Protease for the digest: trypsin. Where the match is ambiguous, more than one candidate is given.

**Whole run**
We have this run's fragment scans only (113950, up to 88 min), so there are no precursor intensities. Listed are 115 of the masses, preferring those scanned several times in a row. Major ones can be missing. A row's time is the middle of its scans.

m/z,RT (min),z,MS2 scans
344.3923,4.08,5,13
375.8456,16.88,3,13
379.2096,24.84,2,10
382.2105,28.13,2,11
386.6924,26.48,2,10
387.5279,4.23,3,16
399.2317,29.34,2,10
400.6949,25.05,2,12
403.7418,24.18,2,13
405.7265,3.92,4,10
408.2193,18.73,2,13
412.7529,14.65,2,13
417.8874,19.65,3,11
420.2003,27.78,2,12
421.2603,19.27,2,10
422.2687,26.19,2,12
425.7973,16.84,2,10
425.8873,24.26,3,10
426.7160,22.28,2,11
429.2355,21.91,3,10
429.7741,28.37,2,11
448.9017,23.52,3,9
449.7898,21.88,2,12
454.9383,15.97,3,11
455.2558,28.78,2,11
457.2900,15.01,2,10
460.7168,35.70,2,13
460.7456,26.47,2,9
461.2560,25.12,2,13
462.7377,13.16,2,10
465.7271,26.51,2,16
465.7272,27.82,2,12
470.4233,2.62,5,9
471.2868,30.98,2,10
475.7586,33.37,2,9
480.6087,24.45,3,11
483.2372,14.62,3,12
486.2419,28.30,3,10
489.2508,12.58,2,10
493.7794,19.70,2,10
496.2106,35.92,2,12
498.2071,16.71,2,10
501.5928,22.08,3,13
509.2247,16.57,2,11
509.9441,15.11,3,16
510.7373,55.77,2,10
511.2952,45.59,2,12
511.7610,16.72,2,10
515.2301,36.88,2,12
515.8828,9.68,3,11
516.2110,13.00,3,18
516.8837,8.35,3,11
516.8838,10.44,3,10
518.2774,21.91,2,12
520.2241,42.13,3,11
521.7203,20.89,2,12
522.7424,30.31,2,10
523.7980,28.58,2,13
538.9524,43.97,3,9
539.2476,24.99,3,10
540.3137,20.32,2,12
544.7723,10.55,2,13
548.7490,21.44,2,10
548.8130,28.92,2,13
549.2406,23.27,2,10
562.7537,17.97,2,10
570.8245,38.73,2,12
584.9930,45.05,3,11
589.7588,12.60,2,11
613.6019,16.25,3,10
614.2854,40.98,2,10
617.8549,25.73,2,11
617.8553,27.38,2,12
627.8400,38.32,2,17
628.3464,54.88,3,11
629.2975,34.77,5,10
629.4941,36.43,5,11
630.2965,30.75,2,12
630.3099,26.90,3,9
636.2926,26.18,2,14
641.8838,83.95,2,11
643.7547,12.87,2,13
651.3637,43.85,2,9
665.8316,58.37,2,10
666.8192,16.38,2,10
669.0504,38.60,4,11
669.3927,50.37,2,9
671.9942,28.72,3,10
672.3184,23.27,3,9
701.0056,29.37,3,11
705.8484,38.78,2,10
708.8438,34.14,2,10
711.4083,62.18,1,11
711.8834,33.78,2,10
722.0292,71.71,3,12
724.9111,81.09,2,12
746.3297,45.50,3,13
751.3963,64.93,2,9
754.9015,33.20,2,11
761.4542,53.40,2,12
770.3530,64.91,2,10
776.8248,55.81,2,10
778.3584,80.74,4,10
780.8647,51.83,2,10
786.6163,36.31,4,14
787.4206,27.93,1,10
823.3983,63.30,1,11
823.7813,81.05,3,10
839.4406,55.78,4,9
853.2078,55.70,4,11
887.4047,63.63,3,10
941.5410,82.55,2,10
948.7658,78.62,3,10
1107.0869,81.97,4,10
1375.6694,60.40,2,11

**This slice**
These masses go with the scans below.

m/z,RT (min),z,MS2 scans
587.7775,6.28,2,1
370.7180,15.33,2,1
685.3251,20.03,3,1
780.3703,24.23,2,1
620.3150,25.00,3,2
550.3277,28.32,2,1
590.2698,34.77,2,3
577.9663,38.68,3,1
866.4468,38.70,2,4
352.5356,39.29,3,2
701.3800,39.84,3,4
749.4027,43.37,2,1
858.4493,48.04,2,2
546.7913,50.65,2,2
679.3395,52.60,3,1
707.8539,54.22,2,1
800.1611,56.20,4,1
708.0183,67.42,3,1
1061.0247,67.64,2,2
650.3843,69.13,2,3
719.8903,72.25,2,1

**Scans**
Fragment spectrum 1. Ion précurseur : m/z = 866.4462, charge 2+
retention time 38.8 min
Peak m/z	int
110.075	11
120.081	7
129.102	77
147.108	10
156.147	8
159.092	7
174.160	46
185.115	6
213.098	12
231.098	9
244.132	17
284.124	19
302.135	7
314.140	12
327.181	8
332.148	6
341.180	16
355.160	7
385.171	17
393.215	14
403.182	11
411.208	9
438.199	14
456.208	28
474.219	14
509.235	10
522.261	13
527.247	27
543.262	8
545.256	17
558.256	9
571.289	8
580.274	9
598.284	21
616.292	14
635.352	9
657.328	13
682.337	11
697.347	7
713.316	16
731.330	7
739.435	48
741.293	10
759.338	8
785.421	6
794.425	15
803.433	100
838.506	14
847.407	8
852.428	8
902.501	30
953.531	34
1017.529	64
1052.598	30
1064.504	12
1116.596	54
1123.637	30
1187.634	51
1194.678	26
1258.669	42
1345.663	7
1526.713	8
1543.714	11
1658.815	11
Annotation: y3+ +M(ox)VK at 393.215, y4+ +E at 522.261, y7+ +PAL at 803.433, y8+ +V at 902.501, y9+ +D at 1017.529, y10+ +V at 1116.596, y11+ +A at 1187.634, y12+ +A at 1258.669, b3+ +ATE at 302.135, b4+ +T at 403.182, b5+ +A at 474.219, b6+ +A at 545.256, b7+ +A at 616.292, y1-H2O+ at 129.102, y7-CH4SO+ at 739.435, y7-H2O+ at 785.421, y8-CH4SO+ at 838.506, y9-CH4SO+ at 953.531, y10-CH4SO+ at 1052.598, y11-CH4SO+ at 1123.637, y12-CH4SO+ at 1194.678, b3-H2O+ at 284.124, b4-H2O+ at 385.171, b5-H2O+ at 456.208, b6-H2O+ at 527.247, b7-H2O+ at 598.284, b8-H2O+ at 697.347, internal TE at 231.098, internal TET at 332.148, internal PALEM(ox) at 558.256, internal PALEM(ox)V at 657.328
What it could be:
  ATETAAAVDVPALEM(ox)VK	0.99

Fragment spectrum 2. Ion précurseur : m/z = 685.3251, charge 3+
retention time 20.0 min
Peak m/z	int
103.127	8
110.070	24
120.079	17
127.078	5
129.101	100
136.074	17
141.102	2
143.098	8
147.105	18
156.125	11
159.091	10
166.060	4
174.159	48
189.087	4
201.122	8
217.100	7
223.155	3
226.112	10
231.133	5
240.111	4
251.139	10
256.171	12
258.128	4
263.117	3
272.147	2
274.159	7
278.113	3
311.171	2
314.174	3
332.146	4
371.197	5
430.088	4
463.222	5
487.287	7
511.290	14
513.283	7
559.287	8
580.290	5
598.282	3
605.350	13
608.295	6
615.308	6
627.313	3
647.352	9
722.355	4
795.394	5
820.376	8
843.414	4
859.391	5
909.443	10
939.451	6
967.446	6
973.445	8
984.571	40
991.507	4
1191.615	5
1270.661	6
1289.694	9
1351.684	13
Annotation: y7+ at 859.391, y8+ +N at 973.445, b5+ at 608.295, b7+ +PD at 820.376, b8+ +F at 967.446, y8-CH4SO+ at 909.443, a2+ at 223.155, a8+ at 939.451, H immonium at 110.070, F immonium at 120.079, Y immonium at 136.074
What it could be:
  LHYGHPDFINATYM(ox)TTR as its M+1 isotope	0.65
  anything else	0.35

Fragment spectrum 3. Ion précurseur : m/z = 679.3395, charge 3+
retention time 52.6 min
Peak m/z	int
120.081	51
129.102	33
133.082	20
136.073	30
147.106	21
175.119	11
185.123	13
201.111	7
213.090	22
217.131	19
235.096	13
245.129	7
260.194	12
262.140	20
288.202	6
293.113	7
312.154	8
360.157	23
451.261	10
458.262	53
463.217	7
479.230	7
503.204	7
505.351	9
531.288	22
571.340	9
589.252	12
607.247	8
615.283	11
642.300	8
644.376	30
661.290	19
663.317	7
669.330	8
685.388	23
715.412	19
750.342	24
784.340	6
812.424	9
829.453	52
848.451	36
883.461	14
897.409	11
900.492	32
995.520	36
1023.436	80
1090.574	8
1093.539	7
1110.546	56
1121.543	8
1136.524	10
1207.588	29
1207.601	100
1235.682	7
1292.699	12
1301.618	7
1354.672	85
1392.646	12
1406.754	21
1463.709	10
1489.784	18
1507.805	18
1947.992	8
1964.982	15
Annotation: y1+ +R at 175.119, y2+ +I at 288.202, y4+ +NE at 531.288, y5+ +I at 644.376, y6+ +A at 715.412, y7+ +N at 829.453, y8+ +A at 900.492, b5+ at 663.317, b6+ +S at 750.342, b9+ +ASD at 1023.436, b10+ +L at 1136.524, b13+ +ANA at 1392.646, y7-NH3+ at 812.424, y8-NH3+ at 883.461, Y immonium at 136.073
What it could be:
  YRDDLSASDLANAINEIR	0.99

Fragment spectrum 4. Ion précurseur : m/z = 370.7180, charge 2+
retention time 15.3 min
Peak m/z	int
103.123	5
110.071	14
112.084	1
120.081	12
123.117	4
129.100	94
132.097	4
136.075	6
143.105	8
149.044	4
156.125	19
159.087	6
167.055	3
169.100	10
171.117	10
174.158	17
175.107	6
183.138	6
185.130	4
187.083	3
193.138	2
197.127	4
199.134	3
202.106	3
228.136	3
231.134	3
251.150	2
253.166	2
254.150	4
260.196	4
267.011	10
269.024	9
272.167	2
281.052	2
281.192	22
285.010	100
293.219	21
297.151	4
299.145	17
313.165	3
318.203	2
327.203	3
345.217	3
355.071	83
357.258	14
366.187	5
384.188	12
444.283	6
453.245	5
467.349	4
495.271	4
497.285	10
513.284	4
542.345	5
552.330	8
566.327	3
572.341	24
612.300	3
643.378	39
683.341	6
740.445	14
Annotation: y2+ +LK at 260.196, y4+ +SP at 444.283, y6+ +GA at 572.341, y7+ +A at 643.378, b2+ +PA at 169.100, b5+ +GAS at 384.188
What it could be:
  PAGASPLK	0.80
  anything else	0.20

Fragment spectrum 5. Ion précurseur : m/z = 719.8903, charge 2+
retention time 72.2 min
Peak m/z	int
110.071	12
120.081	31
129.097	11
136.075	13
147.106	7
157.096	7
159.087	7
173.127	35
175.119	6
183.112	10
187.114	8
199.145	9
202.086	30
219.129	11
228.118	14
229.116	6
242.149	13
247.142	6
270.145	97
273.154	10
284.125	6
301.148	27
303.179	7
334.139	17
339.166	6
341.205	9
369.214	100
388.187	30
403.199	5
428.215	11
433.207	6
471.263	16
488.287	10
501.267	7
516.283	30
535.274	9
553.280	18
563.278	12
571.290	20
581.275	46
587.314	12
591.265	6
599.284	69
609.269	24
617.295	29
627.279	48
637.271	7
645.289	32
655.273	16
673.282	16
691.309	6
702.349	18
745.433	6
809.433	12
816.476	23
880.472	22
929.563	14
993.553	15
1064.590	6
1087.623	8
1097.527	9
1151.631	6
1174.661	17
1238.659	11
Annotation: y1+ +R at 175.119, y3+ +GA at 303.179, y7+ at 809.433, y8+ +A at 880.472, y9+ +L at 993.553, y10+ +A at 1064.590, y11+ +S at 1151.631, y12+ +S at 1238.659, y7-CH4SO+ at 745.433, y8-CH4SO+ at 816.476, y9-CH4SO+ at 929.563, y11-CH4SO+ at 1087.623, y12-CH4SO+ at 1174.661, b2-H2O+ at 183.112, b3-H2O+ at 270.145, b5-H2O+ at 428.215, a2+ at 173.127, internal LGA at 242.149, internal ALAM(ox) at 403.199, F immonium at 120.081
What it could be:
  SISSALAM(ox)VFLGAR	0.99

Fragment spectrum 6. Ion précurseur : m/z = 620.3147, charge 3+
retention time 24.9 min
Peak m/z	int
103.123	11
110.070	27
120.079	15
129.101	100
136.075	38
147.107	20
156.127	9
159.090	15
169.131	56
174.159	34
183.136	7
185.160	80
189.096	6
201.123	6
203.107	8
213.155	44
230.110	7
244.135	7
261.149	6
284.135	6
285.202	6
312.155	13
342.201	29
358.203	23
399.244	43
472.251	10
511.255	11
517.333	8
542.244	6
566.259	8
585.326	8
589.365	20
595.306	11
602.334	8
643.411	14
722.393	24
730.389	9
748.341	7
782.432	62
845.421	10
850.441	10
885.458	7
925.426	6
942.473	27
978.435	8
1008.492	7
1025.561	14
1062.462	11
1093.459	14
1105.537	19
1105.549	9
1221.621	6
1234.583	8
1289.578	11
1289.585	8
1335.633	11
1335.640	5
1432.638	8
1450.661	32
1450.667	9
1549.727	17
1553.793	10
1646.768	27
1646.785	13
Annotation: y3+ +PNK at 358.203, y4+ +N at 472.251, y6+ +HL at 722.393, y7+ +Y at 885.458, y8+ +G at 942.473, y9+ +Y at 1105.537, y10+ +E at 1234.583, y11+ +T at 1335.633, y12+ +D at 1450.661, y13+ +V at 1549.727, y14+ +P at 1646.785, y1-H2O+ at 129.101, y12-H2O+ at 1432.638, internal PVD at 312.155, internal PVDTE at 542.244, H immonium at 110.070, Y immonium at 136.075
What it could be:
  LVPVDTEYGYHLNPNK	0.99

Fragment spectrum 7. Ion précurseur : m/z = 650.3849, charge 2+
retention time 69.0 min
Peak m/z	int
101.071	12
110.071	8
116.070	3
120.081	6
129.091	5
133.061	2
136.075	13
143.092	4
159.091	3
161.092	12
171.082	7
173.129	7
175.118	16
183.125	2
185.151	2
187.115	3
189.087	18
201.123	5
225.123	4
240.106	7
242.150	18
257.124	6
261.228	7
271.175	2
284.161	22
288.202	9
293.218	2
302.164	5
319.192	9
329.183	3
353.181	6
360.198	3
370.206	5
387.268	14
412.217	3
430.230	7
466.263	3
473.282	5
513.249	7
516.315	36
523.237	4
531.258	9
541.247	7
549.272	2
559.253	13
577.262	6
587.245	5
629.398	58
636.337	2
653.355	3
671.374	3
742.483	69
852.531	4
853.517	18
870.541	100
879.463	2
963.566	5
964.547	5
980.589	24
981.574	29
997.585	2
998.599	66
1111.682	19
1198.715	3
Annotation: y1+ +R at 175.118, y2+ +L at 288.202, y3+ +V at 387.268, y4+ +E at 516.315, y5+ +I at 629.398, y6+ +L at 742.483, y7+ +Q at 870.541, y8+ +Q at 998.599, y9+ +L at 1111.682, y10+ +S at 1198.715, b2+ +TS at 189.087, b4+ +LQ at 430.230, b6+ +QL at 671.374, y2-NH3+ at 271.175, y7-H2O+ at 852.531, y7-NH3+ at 853.517, y8-H2O+ at 980.589, y8-NH3+ at 981.574, b3-H2O+ at 284.161, b4-H2O+ at 412.217, b6-H2O+ at 653.355, a2+ at 161.092, internal SL-CO at 173.129, internal SL at 201.123, internal LQ at 242.150, internal QQ at 257.124, internal SLQ at 329.183, internal LQQ at 370.206, Q immonium at 101.071
What it could be:
  TSLQQLIEVLR	0.99

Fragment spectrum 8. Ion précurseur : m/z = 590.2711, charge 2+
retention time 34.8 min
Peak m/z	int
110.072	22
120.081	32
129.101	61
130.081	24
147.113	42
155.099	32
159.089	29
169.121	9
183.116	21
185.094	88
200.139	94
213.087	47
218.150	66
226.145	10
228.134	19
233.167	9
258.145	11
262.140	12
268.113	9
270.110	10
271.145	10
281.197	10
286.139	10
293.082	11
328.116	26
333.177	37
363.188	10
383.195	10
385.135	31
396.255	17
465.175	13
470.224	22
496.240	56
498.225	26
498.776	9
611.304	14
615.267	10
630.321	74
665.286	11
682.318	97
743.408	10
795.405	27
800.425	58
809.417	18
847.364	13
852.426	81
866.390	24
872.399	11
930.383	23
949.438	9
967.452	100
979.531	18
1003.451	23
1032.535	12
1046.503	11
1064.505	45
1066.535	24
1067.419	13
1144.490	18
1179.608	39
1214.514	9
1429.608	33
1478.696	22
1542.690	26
Annotation: y1+ +K at 147.113, y6+ at 795.405, y7+ +G at 852.426, y8+ +D at 967.452, y9+ +P at 1064.505, b2+ +N(deam)P at 213.087, b3+ +D at 328.116, b4+ +G at 385.135, y1-H2O+ at 129.101, y2-H2O+ at 258.145, y8-H2O+ at 949.438, y9-H2O+ at 1046.503, a2+ at 185.094
What it could be:
  N(deam)PDGMKM(ox)LEK	0.90
  N(deam)PDGM(ox)KMLEK	0.05

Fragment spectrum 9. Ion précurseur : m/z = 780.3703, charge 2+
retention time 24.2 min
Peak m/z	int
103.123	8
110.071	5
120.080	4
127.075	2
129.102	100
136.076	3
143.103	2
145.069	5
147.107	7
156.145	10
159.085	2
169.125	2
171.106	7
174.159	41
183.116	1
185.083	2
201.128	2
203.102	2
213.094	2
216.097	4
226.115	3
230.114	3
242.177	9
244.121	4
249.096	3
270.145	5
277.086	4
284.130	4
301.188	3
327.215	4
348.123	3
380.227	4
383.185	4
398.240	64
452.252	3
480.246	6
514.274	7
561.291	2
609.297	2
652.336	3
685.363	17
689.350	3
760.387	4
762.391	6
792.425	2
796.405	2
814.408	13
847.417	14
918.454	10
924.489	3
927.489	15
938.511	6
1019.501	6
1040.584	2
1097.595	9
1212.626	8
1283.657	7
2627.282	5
Annotation: y6+ at 685.363, y7+ +E at 814.408, y8+ +I at 927.489, y9+ +L at 1040.584, y10+ +G at 1097.595, y11+ +D at 1212.626, y12+ +A at 1283.657, b2+ +M(ox)E at 277.086, b3+ +A at 348.123
What it could be:
  M(ox)EADGLIEPVAQDR	0.99

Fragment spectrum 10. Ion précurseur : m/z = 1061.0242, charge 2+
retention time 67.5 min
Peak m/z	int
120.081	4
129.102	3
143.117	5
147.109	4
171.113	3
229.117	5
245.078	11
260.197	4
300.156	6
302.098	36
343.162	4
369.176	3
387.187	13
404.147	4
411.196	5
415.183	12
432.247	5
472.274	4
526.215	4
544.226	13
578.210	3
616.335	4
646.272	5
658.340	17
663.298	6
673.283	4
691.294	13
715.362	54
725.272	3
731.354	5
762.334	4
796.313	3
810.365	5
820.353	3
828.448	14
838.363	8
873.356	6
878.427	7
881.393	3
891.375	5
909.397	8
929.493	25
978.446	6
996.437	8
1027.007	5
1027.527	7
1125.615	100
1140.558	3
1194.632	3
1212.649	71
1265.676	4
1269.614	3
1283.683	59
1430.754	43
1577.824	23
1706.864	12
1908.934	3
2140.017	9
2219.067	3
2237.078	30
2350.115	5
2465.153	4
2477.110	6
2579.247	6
Annotation: y4+ at 432.247, y6+ +PE at 658.340, y7+ +G at 715.362, y8+ +L at 828.448, y9+ +T at 929.493, y11+ +PV at 1125.615, y12+ +S at 1212.649, y13+ +A at 1283.683, y14+ +F at 1430.754, y15+ +F at 1577.824, y16+ +E at 1706.864, b2+ +DE at 245.078, b3+ +G at 302.098, b4+ +I at 415.183, b5+ +E at 544.226, b6+ +F at 691.294, b7+ +F at 838.363, b8+ +A at 909.397, b9+ +S at 996.437, y1-H2O+ at 129.102, y12-H2O+ at 1194.632, y13-H2O+ at 1265.676, b5-H2O+ at 526.215, b6-H2O+ at 673.283, b7-H2O+ at 820.353, a4+ at 387.187, a6+ at 663.298, a7+ at 810.365, internal GI-CO at 143.117, internal GI at 171.113, internal VE at 229.117, internal EGI at 300.156, F immonium at 120.081
What it could be:
  DEGIEFFASPVTLGPEGVEK	0.99

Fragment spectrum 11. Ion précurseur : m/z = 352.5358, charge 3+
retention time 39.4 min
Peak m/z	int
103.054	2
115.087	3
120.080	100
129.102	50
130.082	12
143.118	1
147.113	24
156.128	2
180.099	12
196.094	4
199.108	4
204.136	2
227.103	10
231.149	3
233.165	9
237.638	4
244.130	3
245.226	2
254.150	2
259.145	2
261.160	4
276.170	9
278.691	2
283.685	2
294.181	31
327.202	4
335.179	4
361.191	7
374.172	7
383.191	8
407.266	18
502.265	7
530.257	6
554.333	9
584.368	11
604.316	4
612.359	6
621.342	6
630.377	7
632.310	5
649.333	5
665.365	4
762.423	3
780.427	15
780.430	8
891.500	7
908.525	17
Annotation: y1+ +K at 147.113, y2+ +F at 294.181, y3+ +L at 407.266, y3++ at 204.136, y4+ +F at 554.333, y6+ +PE at 780.430, y7+ +K at 908.525, b2+ +FK at 276.170, b4+ +PE at 502.265, b5+ +F at 649.333, b6+ +L at 762.423, y1-H2O+ at 129.102, y5-H2O+ at 665.365, y7-NH3+ at 891.500, b2-NH3+ at 259.145, b5-NH3+ at 632.310, a5+ at 621.342, internal PE-CO at 199.108, internal PE at 227.103, internal FL-CO at 233.165, internal FL at 261.160, internal PEF at 374.172, F immonium at 120.080
What it could be:
  FKPEFLFK	0.99

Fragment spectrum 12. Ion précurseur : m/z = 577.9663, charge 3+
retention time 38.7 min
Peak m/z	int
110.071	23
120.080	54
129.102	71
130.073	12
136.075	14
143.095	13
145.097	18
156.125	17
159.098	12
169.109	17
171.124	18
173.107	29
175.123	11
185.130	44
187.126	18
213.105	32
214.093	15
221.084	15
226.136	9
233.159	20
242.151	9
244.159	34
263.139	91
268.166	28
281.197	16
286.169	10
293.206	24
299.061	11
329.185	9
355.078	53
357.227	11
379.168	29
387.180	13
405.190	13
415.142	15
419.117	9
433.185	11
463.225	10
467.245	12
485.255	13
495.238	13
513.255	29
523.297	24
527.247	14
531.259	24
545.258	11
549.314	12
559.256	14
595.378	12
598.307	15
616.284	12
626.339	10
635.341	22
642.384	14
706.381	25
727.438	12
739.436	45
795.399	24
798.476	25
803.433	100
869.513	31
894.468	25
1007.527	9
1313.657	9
The same neutral mass as scan 1, in a different charge state and at about the same time. The peaks in common include that scan's b6+, b7+ and y7+.
Annotation: y5+ at 635.341, y6+ +A at 706.381, y7+ +P at 803.433, b6+ at 545.258, b7+ +A at 616.284, y1-H2O+ at 129.102, y6-CH4SO+ at 642.384, y7-CH4SO+ at 739.436, b6-H2O+ at 527.247, a2+ at 145.097
What it could be:
  ATETAAAVDVPALEM(ox)VK	0.90

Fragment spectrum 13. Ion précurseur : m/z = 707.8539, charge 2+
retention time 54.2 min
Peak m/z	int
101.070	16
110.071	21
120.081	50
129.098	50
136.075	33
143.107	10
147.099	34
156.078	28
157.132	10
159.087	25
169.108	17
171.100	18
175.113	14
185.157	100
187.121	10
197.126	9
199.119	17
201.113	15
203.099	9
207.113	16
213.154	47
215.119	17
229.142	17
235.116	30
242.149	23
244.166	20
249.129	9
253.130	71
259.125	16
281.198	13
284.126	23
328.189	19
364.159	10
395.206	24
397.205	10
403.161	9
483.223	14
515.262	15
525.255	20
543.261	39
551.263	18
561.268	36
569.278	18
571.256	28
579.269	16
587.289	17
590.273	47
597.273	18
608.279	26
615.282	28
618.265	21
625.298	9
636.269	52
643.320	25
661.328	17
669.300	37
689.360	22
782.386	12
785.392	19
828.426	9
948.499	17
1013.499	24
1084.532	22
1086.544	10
Annotation: y1+ +H at 156.078, y2+ +P at 253.130, y4+ +TE at 483.223, y5+ +W at 669.300, y6+ +I at 782.386, b3+ +LVD at 328.189, y3-H2O+ at 364.159, H immonium at 110.071, F immonium at 120.081
What it could be:
  LVDASFIWTEPH	0.99

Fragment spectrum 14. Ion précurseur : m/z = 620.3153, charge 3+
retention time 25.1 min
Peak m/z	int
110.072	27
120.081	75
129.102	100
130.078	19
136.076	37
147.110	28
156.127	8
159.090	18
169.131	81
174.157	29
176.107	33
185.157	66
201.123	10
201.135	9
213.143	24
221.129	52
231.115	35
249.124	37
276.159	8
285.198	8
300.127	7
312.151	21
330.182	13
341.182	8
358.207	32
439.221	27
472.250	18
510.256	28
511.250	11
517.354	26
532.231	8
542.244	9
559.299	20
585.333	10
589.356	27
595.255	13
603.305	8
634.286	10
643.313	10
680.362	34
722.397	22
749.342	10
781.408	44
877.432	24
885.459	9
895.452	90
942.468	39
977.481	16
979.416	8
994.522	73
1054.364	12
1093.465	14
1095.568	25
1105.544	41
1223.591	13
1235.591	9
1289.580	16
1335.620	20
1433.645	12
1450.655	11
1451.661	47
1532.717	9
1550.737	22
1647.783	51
Same precursor as scan 6 and at about the same time. The peaks in common include scan 6's y3+, y4+, y6+, y7+, y8+, y9+, y11+ and y12+.
Annotation: y3+ +PNK at 358.207, y4+ +N at 472.250, y5+ +L at 585.333, y6+ +H at 722.397, y7+ +Y at 885.459, y8+ +G at 942.468, y9+ +Y at 1105.544, y11+ +TE at 1335.620, y12+ +D at 1450.655, y1-H2O+ at 129.102, y3-NH3+ at 341.182, y12-NH3+ at 1433.645, y13-NH3+ at 1532.717, H immonium at 110.072, Y immonium at 136.076
What it could be:
  LVPVDTEYGYHLNPNK	0.99

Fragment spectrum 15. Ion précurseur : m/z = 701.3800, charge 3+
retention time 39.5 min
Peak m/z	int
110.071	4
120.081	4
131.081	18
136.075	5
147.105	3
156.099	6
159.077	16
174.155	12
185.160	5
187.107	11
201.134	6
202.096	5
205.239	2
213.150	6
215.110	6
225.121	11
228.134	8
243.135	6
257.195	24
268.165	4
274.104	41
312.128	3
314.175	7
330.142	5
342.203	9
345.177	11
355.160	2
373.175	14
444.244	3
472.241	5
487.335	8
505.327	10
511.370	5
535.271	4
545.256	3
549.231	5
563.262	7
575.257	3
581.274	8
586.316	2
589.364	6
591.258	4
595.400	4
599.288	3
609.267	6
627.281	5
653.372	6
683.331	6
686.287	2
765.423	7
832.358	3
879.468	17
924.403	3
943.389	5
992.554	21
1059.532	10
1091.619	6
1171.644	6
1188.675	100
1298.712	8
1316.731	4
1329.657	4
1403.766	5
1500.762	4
Annotation: y4+ at 487.335, y6+ +YD at 765.423, y7+ +N at 879.468, y8+ +L at 992.554, y9+ +V at 1091.619, y10+ +P at 1188.675, y11+ +Q at 1316.731, y12+ +S at 1403.766, b2+ +SA at 159.077, b3+ +D at 274.104, b4+ +V at 373.175, b5+ +V at 472.241, b14+ at 1500.762, y10-NH3+ at 1171.644, y11-H2O+ at 1298.712, b4-H2O+ at 355.160, a2+ at 131.081, a4+ at 345.177, a5+ at 444.244, internal LN at 228.134, internal NSQ-H2O at 312.128, internal NSQ at 330.142, Y immonium at 136.075
What it could be:
  SADVVLNSQPVLNYDALRK	0.99

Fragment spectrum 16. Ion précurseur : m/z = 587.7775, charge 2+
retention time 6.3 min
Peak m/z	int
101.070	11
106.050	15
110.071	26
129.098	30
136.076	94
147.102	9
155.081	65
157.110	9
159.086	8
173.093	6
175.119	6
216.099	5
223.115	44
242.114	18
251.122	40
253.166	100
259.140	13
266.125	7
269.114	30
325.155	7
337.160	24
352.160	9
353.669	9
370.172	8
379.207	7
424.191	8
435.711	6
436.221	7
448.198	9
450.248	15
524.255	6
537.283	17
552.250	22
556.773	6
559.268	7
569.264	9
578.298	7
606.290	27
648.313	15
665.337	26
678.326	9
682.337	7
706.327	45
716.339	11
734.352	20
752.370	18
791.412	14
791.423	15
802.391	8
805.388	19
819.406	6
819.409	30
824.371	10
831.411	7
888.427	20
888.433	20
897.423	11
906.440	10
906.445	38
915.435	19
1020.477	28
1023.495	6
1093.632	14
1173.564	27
Annotation: y1+ +S at 106.050, y2+ +Y at 269.114, y5+ +HIS at 606.290, y6+ +Q at 734.352, y7+ +A at 805.388, y9+ +SQ at 1020.477, y10++ +P at 559.268, b2+ +GP at 155.081, b3+ +S at 242.114, b4+ +Q at 370.172, b6+ +AQ at 569.264, b7+ +H at 706.327, b7++ at 353.669, b8+ +I at 819.409, b9+ +S at 906.445, y6-H2O+ at 716.339, y8-H2O+ at 915.435, b4-H2O+ at 352.160, b6-NH3+ at 552.250, b8-NH3+ at 802.391, b9-H2O+ at 888.433, a8+ at 791.412, internal SQ at 216.099, internal QH at 266.125, internal AQH at 337.160, internal QHI at 379.207, internal AQHI at 450.248, Q immonium at 101.070, H immonium at 110.071, Y immonium at 136.076
What it could be:
  GPSQAQHISYS	0.99

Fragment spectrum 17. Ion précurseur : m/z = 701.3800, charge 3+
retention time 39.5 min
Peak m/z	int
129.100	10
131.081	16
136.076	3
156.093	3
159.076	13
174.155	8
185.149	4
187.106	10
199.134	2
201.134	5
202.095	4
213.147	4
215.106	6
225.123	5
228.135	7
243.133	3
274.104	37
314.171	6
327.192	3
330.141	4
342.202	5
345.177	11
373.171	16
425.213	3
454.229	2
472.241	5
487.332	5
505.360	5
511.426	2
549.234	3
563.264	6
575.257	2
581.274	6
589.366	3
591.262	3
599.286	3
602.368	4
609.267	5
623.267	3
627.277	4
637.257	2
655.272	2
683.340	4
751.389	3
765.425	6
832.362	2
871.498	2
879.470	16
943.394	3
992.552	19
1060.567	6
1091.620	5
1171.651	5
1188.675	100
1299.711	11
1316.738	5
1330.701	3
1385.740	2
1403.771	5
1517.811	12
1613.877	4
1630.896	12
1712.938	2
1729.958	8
The same precursor as scan 15 and at about the same time. Shared peaks include that scan's y4+, y6+, y7+, y8+, y9+, y10+, y11+ and y12+.
Annotation: y4+ at 487.332, y5+ +D at 602.368, y6+ +Y at 765.425, y7+ +N at 879.470, y8+ +L at 992.552, y9+ +V at 1091.620, y10+ +P at 1188.675, y11+ +Q at 1316.738, y12+ +S at 1403.771, y13+ +N at 1517.811, y14+ +L at 1630.896, y15+ +V at 1729.958, b2+ +SA at 159.076, b3+ +D at 274.104, b4+ +V at 373.171, b5+ +V at 472.241, y10-NH3+ at 1171.651, y11-NH3+ at 1299.711, y12-H2O+ at 1385.740, y14-NH3+ at 1613.877, y15-NH3+ at 1712.938, b5-H2O+ at 454.229, a2+ at 131.081, a4+ at 345.177, internal LN at 228.135, internal DVV at 314.171, internal NSQ at 330.141, Y immonium at 136.076
What it could be:
  SADVVLNSQPVLNYDALRK	0.99

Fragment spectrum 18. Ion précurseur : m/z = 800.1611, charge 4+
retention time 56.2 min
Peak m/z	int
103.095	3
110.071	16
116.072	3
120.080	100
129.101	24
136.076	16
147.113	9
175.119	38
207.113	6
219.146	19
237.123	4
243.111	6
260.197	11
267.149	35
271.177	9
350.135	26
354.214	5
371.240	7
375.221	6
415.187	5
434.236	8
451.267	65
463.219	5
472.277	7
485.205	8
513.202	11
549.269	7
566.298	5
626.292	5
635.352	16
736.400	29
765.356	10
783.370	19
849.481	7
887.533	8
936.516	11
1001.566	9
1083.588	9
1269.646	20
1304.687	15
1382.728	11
Annotation: y1+ +R at 175.119, y3+ +PV at 371.240, y5+ +YT at 635.352, y6+ +T at 736.400, y7+ +I at 849.481, y8+ +S at 936.516, y11+ +GEF at 1269.646, y12+ +L at 1382.728, b9+ at 1083.588, y3-NH3+ at 354.214, a2+ at 219.146, internal YLGE at 463.219, H immonium at 110.071, F immonium at 120.080, Y immonium at 136.076
What it could be:
  VFNQVEIRPEM(ox)VGHYLGEFSITYTPVR	0.90

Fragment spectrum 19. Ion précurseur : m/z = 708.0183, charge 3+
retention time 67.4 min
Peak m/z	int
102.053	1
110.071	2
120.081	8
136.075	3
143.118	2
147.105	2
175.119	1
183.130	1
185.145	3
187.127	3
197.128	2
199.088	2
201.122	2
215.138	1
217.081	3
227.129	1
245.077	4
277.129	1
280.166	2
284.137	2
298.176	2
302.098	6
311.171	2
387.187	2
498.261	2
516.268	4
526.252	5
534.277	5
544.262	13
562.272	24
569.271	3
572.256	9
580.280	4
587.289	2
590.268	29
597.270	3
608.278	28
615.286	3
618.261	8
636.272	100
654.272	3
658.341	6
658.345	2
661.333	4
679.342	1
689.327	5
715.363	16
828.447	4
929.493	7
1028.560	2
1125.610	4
Annotation: y6+ at 658.341, y7+ +G at 715.363, y8+ +L at 828.447, y9+ +T at 929.493, y10+ +V at 1028.560, y11+ +P at 1125.610, b2+ +DE at 245.077, b3+ +G at 302.098, y5-NH3+ at 544.262, a2+ at 217.081, internal PVT-H2O at 280.166, internal PVT at 298.176, F immonium at 120.081
What it could be:
  DEGIEFFASPVTLGPEGVEK as its M+1 isotope	0.90

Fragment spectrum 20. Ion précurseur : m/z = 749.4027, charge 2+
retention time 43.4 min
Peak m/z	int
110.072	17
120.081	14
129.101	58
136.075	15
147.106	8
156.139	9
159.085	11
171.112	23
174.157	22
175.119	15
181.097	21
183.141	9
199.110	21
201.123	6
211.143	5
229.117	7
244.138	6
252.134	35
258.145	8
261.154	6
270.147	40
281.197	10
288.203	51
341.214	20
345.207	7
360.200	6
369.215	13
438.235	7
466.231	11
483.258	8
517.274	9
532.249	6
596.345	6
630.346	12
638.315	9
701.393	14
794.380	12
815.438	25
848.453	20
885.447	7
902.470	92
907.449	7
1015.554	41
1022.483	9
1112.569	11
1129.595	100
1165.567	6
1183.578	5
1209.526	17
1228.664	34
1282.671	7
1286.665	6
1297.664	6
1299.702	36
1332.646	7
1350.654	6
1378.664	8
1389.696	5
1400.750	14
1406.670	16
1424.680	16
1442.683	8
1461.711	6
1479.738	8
Annotation: y1+ +R at 175.119, y2+ +I at 288.203, y4+ +ND at 517.274, y6+ +AI at 701.393, y7+ +N at 815.438, y8+ +S at 902.470, y9+ +L at 1015.554, y10+ +N at 1129.595, y11+ +V at 1228.664, y12+ +A at 1299.702, y13+ +T at 1400.750, b2+ +PT at 199.110, b3+ +A at 270.147, b4+ +V at 369.215, b5+ +N at 483.258, b6+ +L at 596.345, y8-NH3+ at 885.447, y10-NH3+ at 1112.569, y12-NH3+ at 1282.671, b2-H2O+ at 181.097, b3-H2O+ at 252.134, b5-NH3+ at 466.231, a2+ at 171.112, internal LS at 201.123, internal DI at 229.117
What it could be:
  PTAVNLSNAINDIR	0.99

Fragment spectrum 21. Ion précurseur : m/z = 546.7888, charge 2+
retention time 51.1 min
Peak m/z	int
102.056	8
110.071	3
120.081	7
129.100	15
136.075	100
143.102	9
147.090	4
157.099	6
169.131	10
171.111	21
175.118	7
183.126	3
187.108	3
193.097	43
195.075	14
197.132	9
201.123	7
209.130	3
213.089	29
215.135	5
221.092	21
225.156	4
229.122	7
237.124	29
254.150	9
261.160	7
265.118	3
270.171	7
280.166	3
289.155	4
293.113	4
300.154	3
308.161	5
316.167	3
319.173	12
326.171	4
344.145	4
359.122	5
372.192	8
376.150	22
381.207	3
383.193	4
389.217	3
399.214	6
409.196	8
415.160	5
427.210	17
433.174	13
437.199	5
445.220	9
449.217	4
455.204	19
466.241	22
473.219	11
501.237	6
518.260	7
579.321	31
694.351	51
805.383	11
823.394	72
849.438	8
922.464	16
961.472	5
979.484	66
Annotation: y1+ +R at 175.118, y3+ +GS at 319.173, y4+ +F at 466.241, y5+ +L at 579.321, y6+ +D at 694.351, y7+ +Q(deam) at 823.394, y8+ +V at 922.464, y9+ +G at 979.484, b2+ +LG at 171.111, y4-NH3+ at 449.217, y7-H2O+ at 805.383, y9-H2O+ at 961.472, internal VQ(deam)D at 344.145, F immonium at 120.081
What it could be:
  LGVQ(deam)DLFGSR	0.99

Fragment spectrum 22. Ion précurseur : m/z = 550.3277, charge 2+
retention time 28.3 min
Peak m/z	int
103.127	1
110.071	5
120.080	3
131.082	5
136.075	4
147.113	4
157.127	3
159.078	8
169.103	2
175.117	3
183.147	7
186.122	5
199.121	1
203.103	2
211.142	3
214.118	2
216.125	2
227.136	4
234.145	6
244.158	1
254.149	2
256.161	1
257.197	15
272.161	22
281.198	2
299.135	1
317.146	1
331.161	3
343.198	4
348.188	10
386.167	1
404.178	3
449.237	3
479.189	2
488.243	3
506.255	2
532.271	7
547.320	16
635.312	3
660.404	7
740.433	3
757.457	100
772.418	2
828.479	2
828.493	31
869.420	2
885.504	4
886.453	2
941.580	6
Annotation: y1+ +R at 175.117, y5+ at 547.320, y6+ +I at 660.404, y7+ +P at 757.457, y8+ +A at 828.493, y9+ +I at 941.580, b2+ +SA at 159.078, b3+ +I at 272.161, b4+ +A at 343.198, y7-NH3+ at 740.433, b3-H2O+ at 254.149, a2+ at 131.082
What it could be:
  SAIAPITGTIR	0.50
  SAIAPITGTLR	0.50

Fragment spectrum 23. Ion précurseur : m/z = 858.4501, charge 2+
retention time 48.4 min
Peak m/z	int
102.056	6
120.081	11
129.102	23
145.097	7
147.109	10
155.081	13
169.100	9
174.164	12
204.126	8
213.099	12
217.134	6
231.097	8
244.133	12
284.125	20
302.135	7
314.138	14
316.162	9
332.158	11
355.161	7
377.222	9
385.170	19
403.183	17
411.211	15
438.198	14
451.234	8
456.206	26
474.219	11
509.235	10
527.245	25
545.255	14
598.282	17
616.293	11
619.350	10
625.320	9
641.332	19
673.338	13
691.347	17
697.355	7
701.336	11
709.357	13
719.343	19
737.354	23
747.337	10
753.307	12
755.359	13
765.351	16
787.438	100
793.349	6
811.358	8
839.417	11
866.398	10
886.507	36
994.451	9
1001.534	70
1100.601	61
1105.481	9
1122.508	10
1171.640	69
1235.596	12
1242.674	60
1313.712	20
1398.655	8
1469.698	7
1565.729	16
Against scan 12, this peptide measures about 15.99 Da lighter. Recurring here: scan 12's b6+ and b7+. Moved by the same mass: scan 12's y5+ to 619.350, y7+ to 787.438.
Annotation: y3+ +MVK at 377.222, y5+ +LE at 619.350, y7+ +PA at 787.438, y8+ +V at 886.507, y9+ +D at 1001.534, y10+ +V at 1100.601, y11+ +A at 1171.640, y12+ +A at 1242.674, y13+ +A at 1313.712, b3+ +ATE at 302.135, b4+ +T at 403.183, b5+ +A at 474.219, b6+ +A at 545.255, b7+ +A at 616.293, y1-H2O+ at 129.102, b2-H2O+ at 155.081, b3-H2O+ at 284.125, b4-H2O+ at 385.170, b5-H2O+ at 456.206, b6-H2O+ at 527.245, b7-H2O+ at 598.282, b8-H2O+ at 697.355, a2+ at 145.097, internal TE at 231.097, internal PALEMV at 641.332, E immonium at 102.056
What it could be:
  ATETAAAVDVPALEMVK	0.99

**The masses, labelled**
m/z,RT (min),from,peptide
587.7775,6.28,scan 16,GPSQAQHISYS
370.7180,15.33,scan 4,PAGASPLK (uncertain)
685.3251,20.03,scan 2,LHYGHPDFINATYM(ox)TTR as its M+1 isotope (uncertain)
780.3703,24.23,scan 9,M(ox)EADGLIEPVAQDR
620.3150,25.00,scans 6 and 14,LVPVDTEYGYHLNPNK
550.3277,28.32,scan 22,SAIAPITGTIR (I or L uncertain)
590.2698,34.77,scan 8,N(deam)PDGMKM(ox)LEK (site uncertain)
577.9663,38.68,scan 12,ATETAAAVDVPALEM(ox)VK
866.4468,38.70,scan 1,ATETAAAVDVPALEM(ox)VK
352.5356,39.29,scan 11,FKPEFLFK
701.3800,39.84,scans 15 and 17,SADVVLNSQPVLNYDALRK
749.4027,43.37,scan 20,PTAVNLSNAINDIR
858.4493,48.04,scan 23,ATETAAAVDVPALEMVK
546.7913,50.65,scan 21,LGVQ(deam)DLFGSR
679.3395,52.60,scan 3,YRDDLSASDLANAINEIR
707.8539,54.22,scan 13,LVDASFIWTEPH
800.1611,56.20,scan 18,VFNQVEIRPEM(ox)VGHYLGEFSITYTPVR
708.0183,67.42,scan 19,DEGIEFFASPVTLGPEGVEK as its M+1 isotope
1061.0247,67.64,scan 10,DEGIEFFASPVTLGPEGVEK
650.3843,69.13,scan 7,TSLQQLIEVLR
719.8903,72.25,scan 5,SISSALAM(ox)VFLGAR